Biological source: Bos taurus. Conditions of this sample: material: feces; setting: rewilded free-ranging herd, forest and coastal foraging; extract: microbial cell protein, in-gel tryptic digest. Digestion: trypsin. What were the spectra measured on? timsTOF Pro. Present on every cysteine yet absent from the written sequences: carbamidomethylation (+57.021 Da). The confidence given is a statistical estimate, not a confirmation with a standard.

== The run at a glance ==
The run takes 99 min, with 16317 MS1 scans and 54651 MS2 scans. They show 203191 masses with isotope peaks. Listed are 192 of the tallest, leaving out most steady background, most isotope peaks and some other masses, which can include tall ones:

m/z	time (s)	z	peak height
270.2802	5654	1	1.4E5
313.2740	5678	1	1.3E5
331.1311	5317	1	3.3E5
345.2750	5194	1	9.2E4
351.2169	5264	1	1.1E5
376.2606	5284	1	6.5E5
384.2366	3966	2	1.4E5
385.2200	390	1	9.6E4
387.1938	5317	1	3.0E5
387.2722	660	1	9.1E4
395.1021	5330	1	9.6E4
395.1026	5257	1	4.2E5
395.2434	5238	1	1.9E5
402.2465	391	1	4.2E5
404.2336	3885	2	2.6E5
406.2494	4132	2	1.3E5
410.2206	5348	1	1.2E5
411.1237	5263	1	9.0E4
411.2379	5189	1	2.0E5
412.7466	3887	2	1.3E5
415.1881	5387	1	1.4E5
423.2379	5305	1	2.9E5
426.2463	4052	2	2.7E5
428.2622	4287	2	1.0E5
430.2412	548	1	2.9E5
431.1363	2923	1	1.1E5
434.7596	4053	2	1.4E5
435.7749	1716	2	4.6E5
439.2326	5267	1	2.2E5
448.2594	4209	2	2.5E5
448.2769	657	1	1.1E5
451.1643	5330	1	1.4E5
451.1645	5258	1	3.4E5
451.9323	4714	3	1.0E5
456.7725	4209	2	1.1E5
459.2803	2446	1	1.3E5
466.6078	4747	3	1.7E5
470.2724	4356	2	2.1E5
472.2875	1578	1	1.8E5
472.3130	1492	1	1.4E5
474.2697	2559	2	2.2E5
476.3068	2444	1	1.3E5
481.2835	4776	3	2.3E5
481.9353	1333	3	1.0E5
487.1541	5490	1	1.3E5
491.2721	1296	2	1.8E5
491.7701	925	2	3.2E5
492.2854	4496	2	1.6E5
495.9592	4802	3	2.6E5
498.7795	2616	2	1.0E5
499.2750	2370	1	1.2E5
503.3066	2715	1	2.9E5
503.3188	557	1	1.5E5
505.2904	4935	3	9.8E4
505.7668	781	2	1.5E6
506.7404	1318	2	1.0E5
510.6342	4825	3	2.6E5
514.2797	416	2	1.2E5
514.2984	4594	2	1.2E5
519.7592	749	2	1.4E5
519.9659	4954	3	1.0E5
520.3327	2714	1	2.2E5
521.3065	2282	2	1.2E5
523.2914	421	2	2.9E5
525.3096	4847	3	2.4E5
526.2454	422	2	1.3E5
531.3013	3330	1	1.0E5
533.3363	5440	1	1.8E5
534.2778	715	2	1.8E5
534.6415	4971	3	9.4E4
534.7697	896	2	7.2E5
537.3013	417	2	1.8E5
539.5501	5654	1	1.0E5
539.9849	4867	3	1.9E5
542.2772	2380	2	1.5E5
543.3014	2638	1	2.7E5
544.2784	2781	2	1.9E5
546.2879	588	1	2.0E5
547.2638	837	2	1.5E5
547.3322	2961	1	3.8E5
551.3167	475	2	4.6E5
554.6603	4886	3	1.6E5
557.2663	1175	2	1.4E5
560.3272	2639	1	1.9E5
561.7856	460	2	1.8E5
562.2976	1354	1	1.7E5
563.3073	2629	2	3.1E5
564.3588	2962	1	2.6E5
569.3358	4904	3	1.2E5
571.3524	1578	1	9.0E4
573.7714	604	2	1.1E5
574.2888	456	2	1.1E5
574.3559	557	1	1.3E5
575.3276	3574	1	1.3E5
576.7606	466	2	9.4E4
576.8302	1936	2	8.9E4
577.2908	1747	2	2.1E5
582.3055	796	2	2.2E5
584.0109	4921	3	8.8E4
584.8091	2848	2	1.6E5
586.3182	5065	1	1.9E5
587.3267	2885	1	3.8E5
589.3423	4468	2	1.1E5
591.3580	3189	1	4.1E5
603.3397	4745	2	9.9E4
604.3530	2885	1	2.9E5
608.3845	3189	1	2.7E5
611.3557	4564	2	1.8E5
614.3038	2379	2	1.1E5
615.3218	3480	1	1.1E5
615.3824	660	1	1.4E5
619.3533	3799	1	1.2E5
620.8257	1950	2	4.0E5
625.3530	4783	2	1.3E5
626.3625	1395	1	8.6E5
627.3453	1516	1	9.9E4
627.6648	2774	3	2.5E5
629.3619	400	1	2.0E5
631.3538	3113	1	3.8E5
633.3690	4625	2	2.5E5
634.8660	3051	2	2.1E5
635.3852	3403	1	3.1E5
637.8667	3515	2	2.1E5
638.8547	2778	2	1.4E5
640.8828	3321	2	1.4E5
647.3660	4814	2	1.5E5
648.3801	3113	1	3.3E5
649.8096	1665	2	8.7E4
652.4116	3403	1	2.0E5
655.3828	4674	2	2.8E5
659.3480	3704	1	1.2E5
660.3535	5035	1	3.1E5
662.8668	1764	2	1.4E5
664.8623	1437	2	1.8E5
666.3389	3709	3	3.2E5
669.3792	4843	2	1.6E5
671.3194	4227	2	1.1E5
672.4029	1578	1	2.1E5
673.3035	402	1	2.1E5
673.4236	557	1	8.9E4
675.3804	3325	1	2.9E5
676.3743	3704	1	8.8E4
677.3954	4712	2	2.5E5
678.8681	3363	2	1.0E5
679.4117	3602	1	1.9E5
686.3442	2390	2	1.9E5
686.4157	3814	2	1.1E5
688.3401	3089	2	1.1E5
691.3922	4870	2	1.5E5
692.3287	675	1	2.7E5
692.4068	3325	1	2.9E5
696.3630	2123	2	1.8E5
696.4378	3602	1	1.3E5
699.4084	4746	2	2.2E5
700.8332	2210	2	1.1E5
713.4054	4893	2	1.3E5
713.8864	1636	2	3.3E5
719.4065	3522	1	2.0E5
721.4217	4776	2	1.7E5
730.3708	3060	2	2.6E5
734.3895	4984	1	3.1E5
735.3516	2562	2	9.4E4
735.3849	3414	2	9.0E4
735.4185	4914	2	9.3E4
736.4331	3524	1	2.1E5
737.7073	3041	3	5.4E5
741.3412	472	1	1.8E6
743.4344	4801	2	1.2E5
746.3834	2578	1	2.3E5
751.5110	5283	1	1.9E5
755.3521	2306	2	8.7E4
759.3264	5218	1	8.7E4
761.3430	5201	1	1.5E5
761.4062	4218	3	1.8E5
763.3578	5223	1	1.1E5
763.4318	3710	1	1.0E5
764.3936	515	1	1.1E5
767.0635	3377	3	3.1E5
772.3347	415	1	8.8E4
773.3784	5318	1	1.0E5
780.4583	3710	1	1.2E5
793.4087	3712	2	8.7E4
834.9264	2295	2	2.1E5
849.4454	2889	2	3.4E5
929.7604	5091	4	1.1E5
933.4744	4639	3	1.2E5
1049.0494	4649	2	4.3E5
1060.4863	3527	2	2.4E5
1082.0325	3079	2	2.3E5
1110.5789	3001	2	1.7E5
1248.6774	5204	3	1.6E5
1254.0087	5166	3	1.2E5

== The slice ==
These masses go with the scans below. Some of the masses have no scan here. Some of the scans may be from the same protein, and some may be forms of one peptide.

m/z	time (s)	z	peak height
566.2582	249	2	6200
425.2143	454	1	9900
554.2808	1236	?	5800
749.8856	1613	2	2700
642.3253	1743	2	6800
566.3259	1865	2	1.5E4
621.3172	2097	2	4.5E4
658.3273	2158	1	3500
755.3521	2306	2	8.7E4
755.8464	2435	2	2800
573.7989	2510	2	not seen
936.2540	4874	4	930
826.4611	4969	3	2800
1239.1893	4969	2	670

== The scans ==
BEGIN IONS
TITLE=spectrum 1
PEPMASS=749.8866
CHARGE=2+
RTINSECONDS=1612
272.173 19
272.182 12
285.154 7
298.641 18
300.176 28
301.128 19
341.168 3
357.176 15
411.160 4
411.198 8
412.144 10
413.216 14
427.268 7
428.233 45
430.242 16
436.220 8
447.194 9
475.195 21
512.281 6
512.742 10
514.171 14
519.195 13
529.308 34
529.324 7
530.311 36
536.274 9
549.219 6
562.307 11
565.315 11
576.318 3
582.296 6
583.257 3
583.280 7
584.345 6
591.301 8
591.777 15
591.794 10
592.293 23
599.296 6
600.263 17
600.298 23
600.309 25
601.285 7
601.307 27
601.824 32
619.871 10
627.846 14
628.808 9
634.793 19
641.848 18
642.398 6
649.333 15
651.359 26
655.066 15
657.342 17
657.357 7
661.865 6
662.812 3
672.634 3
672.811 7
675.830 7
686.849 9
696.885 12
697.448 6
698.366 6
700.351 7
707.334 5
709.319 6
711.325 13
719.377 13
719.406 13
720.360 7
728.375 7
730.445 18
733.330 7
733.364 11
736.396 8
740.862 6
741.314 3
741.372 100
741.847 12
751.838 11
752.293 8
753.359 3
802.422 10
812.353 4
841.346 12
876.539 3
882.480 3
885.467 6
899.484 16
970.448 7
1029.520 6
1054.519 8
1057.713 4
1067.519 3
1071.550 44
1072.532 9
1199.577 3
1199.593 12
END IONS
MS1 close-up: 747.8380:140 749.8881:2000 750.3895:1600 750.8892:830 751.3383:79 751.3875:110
Annotated peaks: 529.31 -> y4, 642.40 -> y5, 899.48 -> y7, 1071.55 -> y9, 536.27 -> y9 2+, 1199.59 -> y10, 600.31 -> y10 2+, 300.18 -> b2, 428.23 -> b3, 970.45 -> b8, 1067.52 -> b9, 512.28 -> y4-NH3, 882.48 -> y7-NH3, 1054.52 -> y9-NH3, 591.30 -> y10-H2O 2+, 591.79 -> y10-NH3 2+, 411.20 -> b3-NH3, 583.26 -> b5-NH3, 272.17 -> a2, 741.37 -> precursor-NH3 2+
Likeliest peptide: WLQGN(deam)QELPREK - 0.70; WLQGNQ(deam)ELPREK - 0.20
Positional isomers that this scan does not fully resolve.
Source protein: Ig-like domain-containing protein (A5D7Q2)

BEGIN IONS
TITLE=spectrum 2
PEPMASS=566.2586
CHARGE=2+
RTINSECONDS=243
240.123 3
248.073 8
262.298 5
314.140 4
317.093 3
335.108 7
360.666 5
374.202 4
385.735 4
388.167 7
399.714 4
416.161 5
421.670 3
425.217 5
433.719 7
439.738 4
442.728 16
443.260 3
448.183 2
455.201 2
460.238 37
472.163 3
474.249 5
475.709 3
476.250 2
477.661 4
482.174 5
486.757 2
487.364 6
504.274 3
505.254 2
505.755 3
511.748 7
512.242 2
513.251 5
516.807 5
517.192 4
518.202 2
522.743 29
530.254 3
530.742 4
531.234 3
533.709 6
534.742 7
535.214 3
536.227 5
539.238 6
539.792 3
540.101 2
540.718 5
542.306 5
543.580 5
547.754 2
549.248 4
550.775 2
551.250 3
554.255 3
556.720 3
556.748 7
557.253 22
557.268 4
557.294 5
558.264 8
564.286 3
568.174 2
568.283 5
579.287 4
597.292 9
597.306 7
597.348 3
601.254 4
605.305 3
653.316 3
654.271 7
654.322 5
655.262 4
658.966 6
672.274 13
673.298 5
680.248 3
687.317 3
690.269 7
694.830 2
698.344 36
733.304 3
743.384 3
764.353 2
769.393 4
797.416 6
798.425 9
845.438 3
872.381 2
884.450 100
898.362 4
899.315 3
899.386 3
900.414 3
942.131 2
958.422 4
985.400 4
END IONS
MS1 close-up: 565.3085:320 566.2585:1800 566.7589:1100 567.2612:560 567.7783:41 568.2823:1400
Annotated peaks: 460.24 -> y4, 597.29 -> y5, 698.34 -> y6, 797.42 -> y7, 884.45 -> y8, 442.73 -> y8 2+, 522.74 -> y9 2+, 248.07 -> b2, 335.11 -> b3, 535.21 -> b5, 672.27 -> b6, 898.36 -> b8, 985.40 -> b9, 579.29 -> y5-H2O, 433.72 -> y8-H2O 2+, 317.09 -> b3-H2O, 416.16 -> b4-H2O, 654.27 -> b6-H2O, 557.25 -> precursor-H2O 2+, 448.18 -> internal CSVT
Likeliest peptide: SCSVTHPESK - 0.99
Source protein: Ig-like domain-containing protein (A5D7Q2)

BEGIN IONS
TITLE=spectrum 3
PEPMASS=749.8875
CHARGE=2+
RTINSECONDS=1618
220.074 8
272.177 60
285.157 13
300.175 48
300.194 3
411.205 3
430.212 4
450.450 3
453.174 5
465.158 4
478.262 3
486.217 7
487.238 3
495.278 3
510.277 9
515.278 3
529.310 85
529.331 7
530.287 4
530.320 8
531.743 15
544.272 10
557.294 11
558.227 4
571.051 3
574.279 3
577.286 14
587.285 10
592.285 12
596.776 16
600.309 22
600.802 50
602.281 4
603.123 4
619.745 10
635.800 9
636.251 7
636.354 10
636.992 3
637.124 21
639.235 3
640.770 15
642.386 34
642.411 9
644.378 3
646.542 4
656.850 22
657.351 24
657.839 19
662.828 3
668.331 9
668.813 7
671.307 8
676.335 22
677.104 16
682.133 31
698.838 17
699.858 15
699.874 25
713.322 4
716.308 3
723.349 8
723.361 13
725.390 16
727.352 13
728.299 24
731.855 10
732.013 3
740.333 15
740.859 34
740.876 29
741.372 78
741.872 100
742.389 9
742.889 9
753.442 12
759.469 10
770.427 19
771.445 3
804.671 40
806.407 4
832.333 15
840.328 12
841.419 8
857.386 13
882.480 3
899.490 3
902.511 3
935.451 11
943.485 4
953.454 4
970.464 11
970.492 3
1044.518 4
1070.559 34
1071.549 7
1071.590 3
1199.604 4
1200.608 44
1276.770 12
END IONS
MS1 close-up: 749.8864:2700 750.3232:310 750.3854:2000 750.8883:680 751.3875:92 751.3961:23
Annotated peaks: 529.31 -> y4, 642.39 -> y5, 771.45 -> y6, 899.49 -> y7, 1070.56 -> y9, 1199.60 -> y10, 600.31 -> y10 2+, 656.85 -> y11 2+, 300.18 -> b2, 857.39 -> b7, 970.46 -> b8, 882.48 -> y7-NH3, 411.21 -> b3-H2O, 953.45 -> b8-NH3, 668.33 -> b11-NH3 2+, 272.18 -> a2, 740.88 -> precursor-H2O 2+, 741.37 -> precursor-NH3 2+, 657.35 -> y11 2+ isotope, 741.87 -> precursor-NH3 2+ isotope
Likeliest peptide: WLQ(deam)GNQELPREK - 0.75; WLQGN(deam)QELPREK - 0.20; WLQGNQ(deam)ELPREK - 0.05
Positional isomers that this scan does not fully resolve.
Source protein: Ig-like domain-containing protein (A5D7Q2)

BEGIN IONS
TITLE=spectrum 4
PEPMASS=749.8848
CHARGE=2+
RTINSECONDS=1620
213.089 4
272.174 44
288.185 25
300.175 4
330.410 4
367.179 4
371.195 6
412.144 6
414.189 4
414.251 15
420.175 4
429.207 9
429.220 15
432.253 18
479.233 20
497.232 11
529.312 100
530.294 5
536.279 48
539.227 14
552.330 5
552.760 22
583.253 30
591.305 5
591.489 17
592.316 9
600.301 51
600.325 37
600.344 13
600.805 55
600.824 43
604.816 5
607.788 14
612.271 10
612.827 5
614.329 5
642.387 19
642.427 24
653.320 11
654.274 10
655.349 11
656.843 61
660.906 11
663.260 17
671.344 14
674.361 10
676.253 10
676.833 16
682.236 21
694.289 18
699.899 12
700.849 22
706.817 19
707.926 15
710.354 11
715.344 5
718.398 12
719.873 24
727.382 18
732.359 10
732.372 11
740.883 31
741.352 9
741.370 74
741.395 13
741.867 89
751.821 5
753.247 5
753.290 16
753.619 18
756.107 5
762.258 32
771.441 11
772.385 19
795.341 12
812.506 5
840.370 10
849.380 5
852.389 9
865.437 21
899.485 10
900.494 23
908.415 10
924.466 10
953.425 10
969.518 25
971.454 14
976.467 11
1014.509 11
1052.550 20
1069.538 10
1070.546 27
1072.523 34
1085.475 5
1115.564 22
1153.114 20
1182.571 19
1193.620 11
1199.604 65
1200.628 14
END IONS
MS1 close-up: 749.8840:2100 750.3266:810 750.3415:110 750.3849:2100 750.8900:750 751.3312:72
Annotated peaks: 432.25 -> y3, 529.31 -> y4, 642.39 -> y5, 771.44 -> y6, 899.49 -> y7, 1070.55 -> y9, 1199.60 -> y10, 600.30 -> y10 2+, 656.84 -> y11 2+, 300.18 -> b2, 429.21 -> b3, 676.83 -> b11 2+, 414.25 -> y3-H2O, 1052.55 -> y9-H2O, 1182.57 -> y10-NH3, 591.31 -> y10-H2O 2+, 583.25 -> b5-NH3, 953.43 -> b8-NH3, 272.17 -> a2, 740.88 -> precursor-H2O 2+, 741.37 -> precursor-NH3 2+, 600.81 -> y10 2+ isotope, 741.87 -> precursor-NH3 2+ isotope
Likeliest peptide: WLQ(deam)GNQELPREK - 0.85; WLQGN(deam)QELPREK - 0.10
Positional isomers that this scan does not fully resolve.
Source protein: Ig-like domain-containing protein (A5D7Q2)

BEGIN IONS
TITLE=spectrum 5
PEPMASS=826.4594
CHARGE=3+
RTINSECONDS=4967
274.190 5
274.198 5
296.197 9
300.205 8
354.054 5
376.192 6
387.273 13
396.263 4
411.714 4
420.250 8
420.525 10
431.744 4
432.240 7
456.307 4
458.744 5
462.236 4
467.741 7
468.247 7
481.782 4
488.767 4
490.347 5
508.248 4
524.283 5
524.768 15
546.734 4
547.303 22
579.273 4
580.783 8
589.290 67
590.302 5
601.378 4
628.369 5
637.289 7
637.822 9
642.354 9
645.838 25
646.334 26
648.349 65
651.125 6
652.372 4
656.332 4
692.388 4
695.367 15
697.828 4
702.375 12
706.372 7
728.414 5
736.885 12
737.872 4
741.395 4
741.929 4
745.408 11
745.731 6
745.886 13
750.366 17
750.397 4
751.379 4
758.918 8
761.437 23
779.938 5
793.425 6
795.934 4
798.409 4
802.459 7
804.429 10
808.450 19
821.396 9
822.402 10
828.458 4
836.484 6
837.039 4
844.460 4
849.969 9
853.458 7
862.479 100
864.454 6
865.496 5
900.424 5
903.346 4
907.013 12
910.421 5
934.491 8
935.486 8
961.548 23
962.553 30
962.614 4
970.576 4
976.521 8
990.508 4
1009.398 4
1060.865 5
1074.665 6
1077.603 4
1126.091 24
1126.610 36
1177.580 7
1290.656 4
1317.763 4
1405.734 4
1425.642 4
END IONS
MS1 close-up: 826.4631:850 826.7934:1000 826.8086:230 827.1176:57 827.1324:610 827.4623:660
Annotated peaks: 274.19 -> y2, 387.27 -> y3, 547.30 -> y4, 648.35 -> y5, 761.44 -> y6, 862.48 -> y7, 431.74 -> y7 2+, 961.55 -> y8, 1126.09 -> y20 2+, 976.52 -> b9, 844.46 -> y7-H2O
Likeliest peptide: LLPPPSEELALNELVTLTCLVR - 0.90
Source protein: Ig-like domain-containing protein (A5D7Q2)

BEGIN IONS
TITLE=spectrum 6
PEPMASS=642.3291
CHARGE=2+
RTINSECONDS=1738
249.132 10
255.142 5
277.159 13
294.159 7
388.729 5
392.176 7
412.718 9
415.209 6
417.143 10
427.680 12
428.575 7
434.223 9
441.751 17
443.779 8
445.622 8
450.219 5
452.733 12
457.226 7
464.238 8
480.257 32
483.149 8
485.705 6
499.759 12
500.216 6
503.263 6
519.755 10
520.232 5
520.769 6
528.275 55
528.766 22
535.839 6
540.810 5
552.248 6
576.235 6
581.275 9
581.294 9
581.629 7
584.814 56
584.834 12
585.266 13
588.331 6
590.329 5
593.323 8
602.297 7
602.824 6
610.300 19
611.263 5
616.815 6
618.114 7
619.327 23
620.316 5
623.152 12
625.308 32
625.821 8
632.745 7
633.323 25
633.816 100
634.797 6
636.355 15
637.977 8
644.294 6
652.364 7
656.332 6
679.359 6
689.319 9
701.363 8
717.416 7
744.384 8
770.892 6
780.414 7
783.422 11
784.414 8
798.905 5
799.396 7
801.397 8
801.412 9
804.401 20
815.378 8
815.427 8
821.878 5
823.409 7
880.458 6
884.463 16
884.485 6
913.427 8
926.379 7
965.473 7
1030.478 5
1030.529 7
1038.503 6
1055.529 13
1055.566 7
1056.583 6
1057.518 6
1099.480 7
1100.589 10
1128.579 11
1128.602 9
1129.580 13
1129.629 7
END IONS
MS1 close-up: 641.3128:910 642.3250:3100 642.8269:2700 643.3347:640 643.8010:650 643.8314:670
Annotated peaks: 255.14 -> y2, 480.26 -> y4, 636.36 -> y5, 783.42 -> y6, 884.46 -> y7, 499.76 -> y8 2+, 1055.53 -> y9, 528.28 -> y9 2+, 584.81 -> y10 2+, 804.40 -> b7, 1128.58 -> b10, 619.33 -> y5-NH3, 434.22 -> y7-NH3 2+, 1038.50 -> y9-NH3, 519.76 -> y9-NH3 2+, 633.32 -> precursor-H2O 2+, 633.82 -> precursor-NH3 2+, 1129.58 -> b10 isotope
Likeliest peptide: DLGNTFRPQVH - 0.99
Source protein: Ig-like domain-containing protein (A5D7Q2)

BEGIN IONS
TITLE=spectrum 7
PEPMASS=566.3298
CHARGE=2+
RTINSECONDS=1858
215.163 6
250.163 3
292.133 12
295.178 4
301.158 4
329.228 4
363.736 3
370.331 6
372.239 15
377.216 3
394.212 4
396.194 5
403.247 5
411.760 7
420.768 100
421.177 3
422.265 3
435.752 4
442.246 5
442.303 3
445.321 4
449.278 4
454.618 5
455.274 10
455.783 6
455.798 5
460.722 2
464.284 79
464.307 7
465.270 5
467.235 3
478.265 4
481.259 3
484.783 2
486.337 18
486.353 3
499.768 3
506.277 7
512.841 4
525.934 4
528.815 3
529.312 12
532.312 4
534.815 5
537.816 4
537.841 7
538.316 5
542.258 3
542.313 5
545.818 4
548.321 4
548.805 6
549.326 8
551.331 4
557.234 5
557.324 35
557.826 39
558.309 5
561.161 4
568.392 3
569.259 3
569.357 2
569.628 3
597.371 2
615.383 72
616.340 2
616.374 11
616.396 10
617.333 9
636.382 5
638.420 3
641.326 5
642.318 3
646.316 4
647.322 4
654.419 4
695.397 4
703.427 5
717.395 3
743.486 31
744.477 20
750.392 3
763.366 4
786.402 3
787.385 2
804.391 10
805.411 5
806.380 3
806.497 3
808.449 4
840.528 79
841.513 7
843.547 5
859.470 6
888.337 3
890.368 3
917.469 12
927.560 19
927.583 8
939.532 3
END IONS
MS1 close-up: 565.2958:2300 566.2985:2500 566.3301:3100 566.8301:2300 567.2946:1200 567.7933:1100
Annotated peaks: 486.34 -> y4, 615.38 -> y5, 743.49 -> y6, 372.24 -> y6 2+, 840.53 -> y7, 420.77 -> y7 2+, 927.56 -> y8, 464.28 -> y8 2+, 537.82 -> y9 2+, 292.13 -> b3, 646.32 -> b6, 597.37 -> y5-H2O, 363.74 -> y6-NH3 2+, 411.76 -> y7-H2O 2+, 455.27 -> y8-H2O 2+, 528.82 -> y9-H2O 2+, 529.31 -> y9-NH3 2+, 939.53 -> b9-H2O, 557.32 -> precursor-H2O 2+, 557.83 -> precursor-NH3 2+, 538.32 -> y9 2+ isotope
Likeliest peptide: GFSPKEVLVR - 0.99
Source protein: Ig-like domain-containing protein (A5D7Q2)

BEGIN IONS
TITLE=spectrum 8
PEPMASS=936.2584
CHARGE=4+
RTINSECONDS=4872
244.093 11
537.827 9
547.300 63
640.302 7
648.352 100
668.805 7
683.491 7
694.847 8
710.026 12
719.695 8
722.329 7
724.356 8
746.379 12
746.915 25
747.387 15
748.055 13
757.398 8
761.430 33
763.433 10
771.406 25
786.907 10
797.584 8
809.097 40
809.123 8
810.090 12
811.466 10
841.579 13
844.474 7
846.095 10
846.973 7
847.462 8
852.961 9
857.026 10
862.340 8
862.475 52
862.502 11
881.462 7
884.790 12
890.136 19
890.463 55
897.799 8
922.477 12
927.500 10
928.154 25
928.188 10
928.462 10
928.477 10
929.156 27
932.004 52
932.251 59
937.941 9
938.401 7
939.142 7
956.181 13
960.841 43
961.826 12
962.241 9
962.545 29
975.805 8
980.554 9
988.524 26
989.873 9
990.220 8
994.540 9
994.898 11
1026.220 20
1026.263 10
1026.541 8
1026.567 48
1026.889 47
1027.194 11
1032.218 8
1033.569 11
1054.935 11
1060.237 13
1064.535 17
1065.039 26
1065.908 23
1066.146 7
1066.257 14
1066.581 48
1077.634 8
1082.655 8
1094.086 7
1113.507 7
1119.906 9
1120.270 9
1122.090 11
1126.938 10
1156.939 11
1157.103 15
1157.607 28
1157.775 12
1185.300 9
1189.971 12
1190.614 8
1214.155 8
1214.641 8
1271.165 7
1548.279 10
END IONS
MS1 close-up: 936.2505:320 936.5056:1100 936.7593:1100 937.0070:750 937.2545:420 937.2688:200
Relative to scan 5, this peptide measures about 1264.65 Da heavier. Recurring here: that scan's y4, y5, y6 and y7.
Annotated peaks: 547.30 -> y4, 648.35 -> y5, 761.43 -> y6, 862.48 -> y7, 537.83 -> y9 2+, 1064.54 -> b19 2+, 710.03 -> b19 3+, 771.41 -> b21 3+, 809.10 -> b22 3+, 890.14 -> b24 3+, 960.84 -> b26 3+, 994.54 -> b27 3+, 1032.22 -> b28 3+, 1065.91 -> b29 3+, 1156.94 -> b31 3+, 1189.97 -> b32 3+, 844.47 -> y7-H2O, 928.48 -> y16-NH3 2+, 932.00 -> precursor-NH3 4+, 890.46 -> b24 3+ isotope, 932.25 -> precursor-NH3 4+ isotope, 1065.04 -> b19 2+ isotope
Likeliest peptide: DLGNTFRPQVHLLPPPSEELALNELVTLTCLVR - 0.90
Source protein: Ig-like domain-containing protein (A5D7Q2)

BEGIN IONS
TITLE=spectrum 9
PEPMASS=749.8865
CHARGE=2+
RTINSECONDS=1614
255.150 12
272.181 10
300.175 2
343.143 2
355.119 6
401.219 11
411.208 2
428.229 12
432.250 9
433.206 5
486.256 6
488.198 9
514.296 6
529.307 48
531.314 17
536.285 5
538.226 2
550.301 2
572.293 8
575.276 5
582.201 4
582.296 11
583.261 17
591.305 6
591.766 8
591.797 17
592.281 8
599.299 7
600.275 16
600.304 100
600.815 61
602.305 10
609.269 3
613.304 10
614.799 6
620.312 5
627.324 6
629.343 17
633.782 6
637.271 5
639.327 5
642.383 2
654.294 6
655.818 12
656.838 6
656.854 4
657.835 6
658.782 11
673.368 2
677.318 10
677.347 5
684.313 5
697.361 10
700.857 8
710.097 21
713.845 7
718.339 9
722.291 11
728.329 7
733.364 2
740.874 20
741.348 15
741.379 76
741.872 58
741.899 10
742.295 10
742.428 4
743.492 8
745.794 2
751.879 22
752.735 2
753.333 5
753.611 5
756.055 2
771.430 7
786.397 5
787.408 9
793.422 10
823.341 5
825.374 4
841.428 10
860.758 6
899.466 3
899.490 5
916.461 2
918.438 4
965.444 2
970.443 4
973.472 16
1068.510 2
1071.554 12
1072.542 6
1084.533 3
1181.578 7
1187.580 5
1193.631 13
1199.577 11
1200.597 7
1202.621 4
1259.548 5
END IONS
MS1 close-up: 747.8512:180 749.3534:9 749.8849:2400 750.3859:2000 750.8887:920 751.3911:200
The same precursor as scan 4 and at about the same time. A modification may sit on another residue here, which would move the fragments between the two sites. The peaks in common include that scan's b2, y3, y4, y5, y6, y7, y10 2+ and y11 2+.
Annotated peaks: 432.25 -> y3, 529.31 -> y4, 642.38 -> y5, 771.43 -> y6, 899.49 -> y7, 1071.55 -> y9, 536.29 -> y9 2+, 600.30 -> y10 2+, 656.85 -> y11 2+, 300.18 -> b2, 428.23 -> b3, 600.28 -> b5, 728.33 -> b6, 1181.58 -> y10-H2O, 591.31 -> y10-H2O 2+, 591.80 -> y10-NH3 2+, 411.21 -> b3-NH3, 583.26 -> b5-NH3, 740.87 -> precursor-H2O 2+, 741.38 -> precursor-NH3 2+
Likeliest peptide: WLQGN(deam)QELPREK - 0.95
Source protein: Ig-like domain-containing protein (A5D7Q2)

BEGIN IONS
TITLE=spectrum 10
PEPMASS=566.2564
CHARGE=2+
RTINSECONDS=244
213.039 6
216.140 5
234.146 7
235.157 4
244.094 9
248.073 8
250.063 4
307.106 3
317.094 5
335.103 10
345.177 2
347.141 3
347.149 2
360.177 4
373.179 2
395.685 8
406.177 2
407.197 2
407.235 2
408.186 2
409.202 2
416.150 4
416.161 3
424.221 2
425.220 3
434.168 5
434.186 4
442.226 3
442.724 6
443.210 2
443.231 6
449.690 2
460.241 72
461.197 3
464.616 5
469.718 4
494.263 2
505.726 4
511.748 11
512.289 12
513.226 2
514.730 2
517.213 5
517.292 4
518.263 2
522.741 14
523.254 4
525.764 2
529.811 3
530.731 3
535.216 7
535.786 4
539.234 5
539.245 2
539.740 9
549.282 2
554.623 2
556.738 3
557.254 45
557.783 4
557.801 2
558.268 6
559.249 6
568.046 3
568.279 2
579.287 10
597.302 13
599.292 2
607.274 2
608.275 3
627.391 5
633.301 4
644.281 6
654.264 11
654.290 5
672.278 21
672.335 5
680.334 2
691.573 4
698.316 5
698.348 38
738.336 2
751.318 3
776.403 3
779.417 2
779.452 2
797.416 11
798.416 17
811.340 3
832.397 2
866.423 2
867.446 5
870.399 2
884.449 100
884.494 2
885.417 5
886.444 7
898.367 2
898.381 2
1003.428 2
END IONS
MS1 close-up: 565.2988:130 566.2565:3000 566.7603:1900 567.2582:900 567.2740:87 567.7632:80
Same precursor as scan 2 and at about the same time. The peaks in common include scan 2's b8, y4, y5, y6, y7, y8, y8 2+ and y9 2+.
Annotated peaks: 234.15 -> y2, 460.24 -> y4, 597.30 -> y5, 698.35 -> y6, 797.42 -> y7, 884.45 -> y8, 442.72 -> y8 2+, 522.74 -> y9 2+, 248.07 -> b2, 335.10 -> b3, 434.17 -> b4, 535.22 -> b5, 672.28 -> b6, 898.37 -> b8, 449.69 -> b8 2+, 345.18 -> y3-H2O, 442.23 -> y4-H2O, 443.21 -> y4-NH3, 579.29 -> y5-H2O, 680.33 -> y6-H2O, 779.42 -> y7-H2O, 866.42 -> y8-H2O, 317.09 -> b3-H2O, 416.16 -> b4-H2O, 517.21 -> b5-H2O, 654.26 -> b6-H2O, 751.32 -> b7-H2O, 307.11 -> a3, 406.18 -> a4, 644.28 -> a6, 557.25 -> precursor-H2O 2+, 347.14 -> internal CSV
Likeliest peptide: SCSVTHPESK - 0.99
Source protein: Ig-like domain-containing protein (A5D7Q2)

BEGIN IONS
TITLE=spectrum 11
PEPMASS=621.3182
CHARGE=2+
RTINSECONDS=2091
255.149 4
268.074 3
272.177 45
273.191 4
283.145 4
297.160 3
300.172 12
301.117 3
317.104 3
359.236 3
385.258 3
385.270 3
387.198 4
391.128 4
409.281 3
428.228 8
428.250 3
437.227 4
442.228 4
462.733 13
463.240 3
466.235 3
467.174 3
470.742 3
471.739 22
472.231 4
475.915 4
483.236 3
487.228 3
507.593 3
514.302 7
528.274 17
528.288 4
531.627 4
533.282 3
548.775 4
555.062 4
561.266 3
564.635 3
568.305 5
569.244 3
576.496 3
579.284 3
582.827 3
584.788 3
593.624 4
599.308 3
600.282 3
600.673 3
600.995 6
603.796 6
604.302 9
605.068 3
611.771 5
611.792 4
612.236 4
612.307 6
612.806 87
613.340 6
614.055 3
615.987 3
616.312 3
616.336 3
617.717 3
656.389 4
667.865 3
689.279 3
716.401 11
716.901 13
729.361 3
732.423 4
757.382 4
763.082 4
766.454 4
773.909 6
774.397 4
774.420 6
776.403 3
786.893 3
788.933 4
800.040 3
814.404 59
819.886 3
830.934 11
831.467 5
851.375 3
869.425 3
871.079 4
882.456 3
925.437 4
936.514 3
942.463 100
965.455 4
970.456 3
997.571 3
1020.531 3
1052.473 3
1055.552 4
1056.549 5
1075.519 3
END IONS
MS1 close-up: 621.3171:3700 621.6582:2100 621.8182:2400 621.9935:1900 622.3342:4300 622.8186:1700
Relative to scan 4, this peptide measures about 257.13 Da lighter. The peaks in common include scan 4's b2. Moved by the same mass, divided by the ion's charge: that scan's y4 to 272.18 (y2 here), y5 to 385.26 (y3 here), y6 to 514.30 (y4 here), y10 to 942.46 (y8 here), y10 2+ to 471.74 (y8 2+ here).
Annotated peaks: 272.18 -> y2, 385.26 -> y3, 514.30 -> y4, 757.38 -> y6, 814.40 -> y7, 942.46 -> y8, 471.74 -> y8 2+, 1055.55 -> y9, 528.27 -> y9 2+, 300.17 -> b2, 428.23 -> b3, 600.28 -> b5, 970.46 -> b8, 255.15 -> y2-NH3, 925.44 -> y8-NH3, 462.73 -> y8-H2O 2+, 612.31 -> precursor-H2O 2+, 612.81 -> precursor-NH3 2+, 301.12 -> internal QGN(deam)
Likeliest peptide: WLQGN(deam)QELPR - 0.65; WLQGNQ(deam)ELPR - 0.35
Positional isomers that this scan does not fully resolve.
Source protein: Ig-like domain-containing protein (A5D7Q2)

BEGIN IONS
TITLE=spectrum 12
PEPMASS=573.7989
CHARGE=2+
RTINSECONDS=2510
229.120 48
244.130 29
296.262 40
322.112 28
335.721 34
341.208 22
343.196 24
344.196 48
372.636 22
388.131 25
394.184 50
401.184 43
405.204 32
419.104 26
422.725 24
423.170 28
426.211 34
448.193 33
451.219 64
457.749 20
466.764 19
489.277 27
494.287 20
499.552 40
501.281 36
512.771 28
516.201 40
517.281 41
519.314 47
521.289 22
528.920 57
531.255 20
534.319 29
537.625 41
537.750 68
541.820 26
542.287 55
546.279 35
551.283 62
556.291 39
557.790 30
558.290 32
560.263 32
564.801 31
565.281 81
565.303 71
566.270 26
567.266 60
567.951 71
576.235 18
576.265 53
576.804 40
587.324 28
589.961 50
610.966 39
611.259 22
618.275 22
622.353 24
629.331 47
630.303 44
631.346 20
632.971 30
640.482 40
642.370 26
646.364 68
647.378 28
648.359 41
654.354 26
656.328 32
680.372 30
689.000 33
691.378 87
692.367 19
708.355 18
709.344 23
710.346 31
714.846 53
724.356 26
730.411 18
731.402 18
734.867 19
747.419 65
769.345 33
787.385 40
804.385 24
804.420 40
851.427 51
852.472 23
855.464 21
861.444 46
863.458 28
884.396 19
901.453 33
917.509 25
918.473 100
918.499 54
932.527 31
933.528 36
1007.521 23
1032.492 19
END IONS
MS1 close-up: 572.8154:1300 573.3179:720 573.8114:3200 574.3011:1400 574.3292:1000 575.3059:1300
Against scan 6, this peptide measures about 137.06 Da lighter. The peaks in common include that scan's b7. Shifted by that mass: that scan's y4 to 343.20 (y3 here), y6 to 646.36 (y5 here), y7 to 747.42 (y6 here), y9 to 918.47 (y8 here).
Annotated peaks: 343.20 -> y3, 646.36 -> y5, 747.42 -> y6, 861.44 -> y7, 918.47 -> y8, 229.12 -> b2, 804.39 -> b7, 901.45 -> b8, 629.33 -> y5-NH3, 422.73 -> y7-NH3 2+, 787.39 -> b7-NH3, 394.18 -> b7-NH3 2+, 564.80 -> precursor-H2O 2+, 565.28 -> precursor-NH3 2+
Likeliest peptide: DLGNTFRPQV - 0.99
Source protein: Ig-like domain-containing protein (A5D7Q2)

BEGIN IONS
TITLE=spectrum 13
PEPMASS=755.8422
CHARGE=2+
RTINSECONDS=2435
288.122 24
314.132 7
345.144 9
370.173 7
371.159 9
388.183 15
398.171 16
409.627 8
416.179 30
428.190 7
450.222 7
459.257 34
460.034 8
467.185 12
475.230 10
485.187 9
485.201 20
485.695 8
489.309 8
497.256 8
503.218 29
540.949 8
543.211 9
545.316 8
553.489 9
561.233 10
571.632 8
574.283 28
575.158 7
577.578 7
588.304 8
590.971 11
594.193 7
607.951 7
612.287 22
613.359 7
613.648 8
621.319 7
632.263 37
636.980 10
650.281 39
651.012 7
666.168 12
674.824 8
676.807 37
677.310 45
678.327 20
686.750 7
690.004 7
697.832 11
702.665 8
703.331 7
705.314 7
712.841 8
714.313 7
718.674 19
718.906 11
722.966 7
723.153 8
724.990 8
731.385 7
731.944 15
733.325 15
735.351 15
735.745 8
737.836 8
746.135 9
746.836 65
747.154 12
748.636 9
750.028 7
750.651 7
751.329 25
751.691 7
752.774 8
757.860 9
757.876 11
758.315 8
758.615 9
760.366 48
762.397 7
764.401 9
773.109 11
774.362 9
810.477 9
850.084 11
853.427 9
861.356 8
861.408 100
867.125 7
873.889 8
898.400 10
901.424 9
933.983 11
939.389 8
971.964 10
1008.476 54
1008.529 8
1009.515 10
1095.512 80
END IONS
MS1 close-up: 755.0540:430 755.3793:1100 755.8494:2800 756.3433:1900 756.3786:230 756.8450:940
Annotated peaks: 459.26 -> y5, 574.28 -> y6, 760.37 -> y7, 861.41 -> y8, 1008.48 -> y9, 1095.51 -> y10, 612.29 -> y12 2+, 676.81 -> y13 2+, 288.12 -> b3, 345.14 -> b4, 416.18 -> b5, 503.22 -> b6, 650.28 -> b7, 751.33 -> b8, 703.33 -> y14-H2O 2+, 398.17 -> b5-H2O, 485.20 -> b6-H2O, 632.26 -> b7-H2O, 733.33 -> b8-H2O, 388.18 -> a5, 746.84 -> precursor-H2O 2+, 371.16 -> internal N(deam)PTG, 677.31 -> y13 2+ isotope
Likeliest peptide: SAEGASFTWN(deam)PTGGK - 0.99
Source protein: Ig-like domain-containing protein (A5D7Q2)

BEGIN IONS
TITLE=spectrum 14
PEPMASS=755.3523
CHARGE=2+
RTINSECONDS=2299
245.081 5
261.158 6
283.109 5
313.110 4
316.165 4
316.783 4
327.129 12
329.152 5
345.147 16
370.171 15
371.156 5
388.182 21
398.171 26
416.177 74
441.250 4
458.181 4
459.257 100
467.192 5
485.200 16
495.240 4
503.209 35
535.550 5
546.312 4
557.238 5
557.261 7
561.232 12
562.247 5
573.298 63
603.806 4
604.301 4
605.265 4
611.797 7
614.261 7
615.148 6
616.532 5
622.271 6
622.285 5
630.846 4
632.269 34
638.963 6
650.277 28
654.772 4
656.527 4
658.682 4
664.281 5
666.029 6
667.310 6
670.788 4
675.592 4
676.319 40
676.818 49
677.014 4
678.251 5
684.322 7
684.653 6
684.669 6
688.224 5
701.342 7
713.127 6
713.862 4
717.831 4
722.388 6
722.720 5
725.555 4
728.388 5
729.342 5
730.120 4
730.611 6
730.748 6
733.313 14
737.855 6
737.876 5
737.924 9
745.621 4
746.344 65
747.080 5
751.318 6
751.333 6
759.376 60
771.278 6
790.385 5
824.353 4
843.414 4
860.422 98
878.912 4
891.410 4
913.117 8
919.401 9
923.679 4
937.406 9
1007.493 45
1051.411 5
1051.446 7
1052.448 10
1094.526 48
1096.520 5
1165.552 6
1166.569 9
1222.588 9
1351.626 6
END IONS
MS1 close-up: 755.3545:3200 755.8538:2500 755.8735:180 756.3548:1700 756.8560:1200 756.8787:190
Compared with scan 13, the neutral mass is about 0.98 Da lighter. Recurring here: scan 13's b5, b6, b7, b8 and y5. Moved by the same mass: scan 13's y6 to 573.30, y7 to 759.38, y8 to 860.42, y9 to 1007.49, y10 to 1094.53.
Annotated peaks: 261.16 -> y3, 459.26 -> y5, 573.30 -> y6, 759.38 -> y7, 860.42 -> y8, 1007.49 -> y9, 1094.53 -> y10, 1165.55 -> y11, 1222.59 -> y12, 611.80 -> y12 2+, 1351.63 -> y13, 676.32 -> y13 2+, 416.18 -> b5, 503.21 -> b6, 650.28 -> b7, 751.32 -> b8, 937.41 -> b9, 1051.45 -> b10, 441.25 -> y5-H2O, 495.24 -> y9-H2O 2+, 667.31 -> y13-H2O 2+, 327.13 -> b4-H2O, 398.17 -> b5-H2O, 485.20 -> b6-H2O, 632.27 -> b7-H2O, 733.31 -> b8-H2O, 919.40 -> b9-H2O, 388.18 -> a5, 622.29 -> a7, 746.34 -> precursor-H2O 2+, 370.17 -> internal NPTG, 676.82 -> y13 2+ isotope
Likeliest peptide: SAEGASFTWNPTGGK - 0.99
Source protein: Ig-like domain-containing protein (A5D7Q2)

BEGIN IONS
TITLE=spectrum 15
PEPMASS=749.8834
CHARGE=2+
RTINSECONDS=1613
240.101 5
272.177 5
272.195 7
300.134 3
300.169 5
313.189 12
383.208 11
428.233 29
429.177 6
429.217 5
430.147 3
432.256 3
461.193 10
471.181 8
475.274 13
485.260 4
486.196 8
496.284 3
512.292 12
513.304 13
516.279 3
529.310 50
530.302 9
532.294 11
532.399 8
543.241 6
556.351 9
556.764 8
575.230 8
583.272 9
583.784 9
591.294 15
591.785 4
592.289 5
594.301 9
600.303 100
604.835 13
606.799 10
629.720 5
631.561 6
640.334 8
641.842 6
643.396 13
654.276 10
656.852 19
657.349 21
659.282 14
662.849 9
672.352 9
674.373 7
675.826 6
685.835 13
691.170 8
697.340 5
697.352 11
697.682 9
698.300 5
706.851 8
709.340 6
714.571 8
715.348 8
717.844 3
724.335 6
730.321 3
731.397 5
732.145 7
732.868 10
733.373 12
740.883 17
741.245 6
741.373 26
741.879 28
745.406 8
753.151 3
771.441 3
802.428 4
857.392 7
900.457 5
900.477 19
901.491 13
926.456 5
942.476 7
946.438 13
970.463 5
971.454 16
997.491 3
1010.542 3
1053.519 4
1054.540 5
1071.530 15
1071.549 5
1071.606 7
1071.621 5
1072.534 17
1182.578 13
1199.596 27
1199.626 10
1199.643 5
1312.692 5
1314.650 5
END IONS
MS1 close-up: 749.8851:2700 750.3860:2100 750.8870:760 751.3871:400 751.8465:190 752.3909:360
The same precursor as scan 4 and at about the same time. A modification may sit on another residue here, which would move the fragments between the two sites. Recurring here: scan 4's b2, y3, y4, y6, y10, y10 2+ and y11 2+.
Annotated peaks: 432.26 -> y3, 529.31 -> y4, 771.44 -> y6, 900.48 -> y7, 1071.55 -> y9, 1199.60 -> y10, 600.30 -> y10 2+, 1312.69 -> y11, 656.85 -> y11 2+, 300.17 -> b2, 428.23 -> b3, 485.26 -> b4, 857.39 -> b7, 970.46 -> b8, 512.29 -> y4-NH3, 997.49 -> y8-NH3, 1053.52 -> y9-H2O, 1182.58 -> y10-NH3, 591.29 -> y10-H2O 2+, 591.79 -> y10-NH3 2+, 272.18 -> a2, 942.48 -> a8, 740.88 -> precursor-H2O 2+, 741.37 -> precursor-NH3 2+, 300.13 -> internal QGN, 383.21 -> internal PRE, 429.18 -> internal QGNQ(deam), 592.29 -> y10-NH3 2+ isotope, 657.35 -> y11 2+ isotope, 741.88 -> precursor-NH3 2+ isotope
Likeliest peptide: WLQGNQ(deam)ELPREK - 0.98
Source protein: Ig-like domain-containing protein (A5D7Q2)

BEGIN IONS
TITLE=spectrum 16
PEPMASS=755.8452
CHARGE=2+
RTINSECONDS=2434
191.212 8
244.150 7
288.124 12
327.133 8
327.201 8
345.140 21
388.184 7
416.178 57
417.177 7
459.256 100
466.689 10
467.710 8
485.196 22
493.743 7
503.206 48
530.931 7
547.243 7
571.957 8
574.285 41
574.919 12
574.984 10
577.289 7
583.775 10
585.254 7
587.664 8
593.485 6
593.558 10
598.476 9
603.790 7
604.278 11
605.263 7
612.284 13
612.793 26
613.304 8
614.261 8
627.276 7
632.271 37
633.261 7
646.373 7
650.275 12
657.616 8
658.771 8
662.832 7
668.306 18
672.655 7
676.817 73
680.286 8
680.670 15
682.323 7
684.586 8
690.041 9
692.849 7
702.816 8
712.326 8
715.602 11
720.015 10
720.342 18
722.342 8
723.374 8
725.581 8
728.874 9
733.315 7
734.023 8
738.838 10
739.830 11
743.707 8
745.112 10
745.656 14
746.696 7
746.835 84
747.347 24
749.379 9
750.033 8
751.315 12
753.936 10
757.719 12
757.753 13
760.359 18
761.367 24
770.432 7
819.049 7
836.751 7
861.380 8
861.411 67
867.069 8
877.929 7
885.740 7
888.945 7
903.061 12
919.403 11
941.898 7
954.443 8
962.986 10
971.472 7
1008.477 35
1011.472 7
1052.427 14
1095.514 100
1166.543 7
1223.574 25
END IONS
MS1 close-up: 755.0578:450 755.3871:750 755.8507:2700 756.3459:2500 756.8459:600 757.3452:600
Same precursor as scan 13 and at about the same time. Recurring here: scan 13's y5, y6, y7, y8, y9, y10, y12 2+ and y13 2+.
Annotated peaks: 459.26 -> y5, 574.29 -> y6, 760.36 -> y7, 861.41 -> y8, 1008.48 -> y9, 1095.51 -> y10, 1166.54 -> y11, 583.78 -> y11 2+, 1223.57 -> y12, 612.28 -> y12 2+, 676.82 -> y13 2+, 712.33 -> y14 2+, 288.12 -> b3, 345.14 -> b4, 416.18 -> b5, 503.21 -> b6, 650.28 -> b7, 751.32 -> b8, 1052.43 -> b10, 668.31 -> y13-NH3 2+, 327.13 -> b4-H2O, 485.20 -> b6-H2O, 632.27 -> b7-H2O, 733.32 -> b8-H2O, 919.40 -> b9-H2O, 388.18 -> a5, 746.84 -> precursor-H2O 2+
Likeliest peptide: SAEGASFTWN(deam)PTGGK - 0.99
Source protein: Ig-like domain-containing protein (A5D7Q2)

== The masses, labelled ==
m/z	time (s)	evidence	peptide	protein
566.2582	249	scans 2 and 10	SCSVTHPESK	Ig-like domain-containing protein (A5D7Q2)
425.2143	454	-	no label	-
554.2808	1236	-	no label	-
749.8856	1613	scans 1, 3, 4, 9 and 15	WLQGNQ(deam)ELPREK	Ig-like domain-containing protein (A5D7Q2)
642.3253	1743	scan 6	DLGNTFRPQVH	Ig-like domain-containing protein (A5D7Q2)
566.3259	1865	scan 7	GFSPKEVLVR	Ig-like domain-containing protein (A5D7Q2)
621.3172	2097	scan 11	WLQGN(deam)QELPR (site uncertain)	Ig-like domain-containing protein (A5D7Q2)
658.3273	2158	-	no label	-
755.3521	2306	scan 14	SAEGASFTWNPTGGK	Ig-like domain-containing protein (A5D7Q2)
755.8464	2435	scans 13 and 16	SAEGASFTWN(deam)PTGGK	Ig-like domain-containing protein (A5D7Q2)
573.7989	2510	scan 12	DLGNTFRPQV	Ig-like domain-containing protein (A5D7Q2)
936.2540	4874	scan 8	DLGNTFRPQVHLLPPPSEELALNELVTLTCLVR	Ig-like domain-containing protein (A5D7Q2)
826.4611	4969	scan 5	LLPPPSEELALNELVTLTCLVR	Ig-like domain-containing protein (A5D7Q2)
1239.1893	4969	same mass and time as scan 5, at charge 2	LLPPPSEELALNELVTLTCLVR	Ig-like domain-containing protein (A5D7Q2)

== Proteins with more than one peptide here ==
- Scans 1, 2, 3, 4, 5, 6, 7, 8, 9, 10, 11, 12, 13, 14, 15 and 16: 9 peptides of Ig-like domain-containing protein (A5D7Q2). These scans cover residues 287-301, 336-345 and 355-409 of its 487 residues.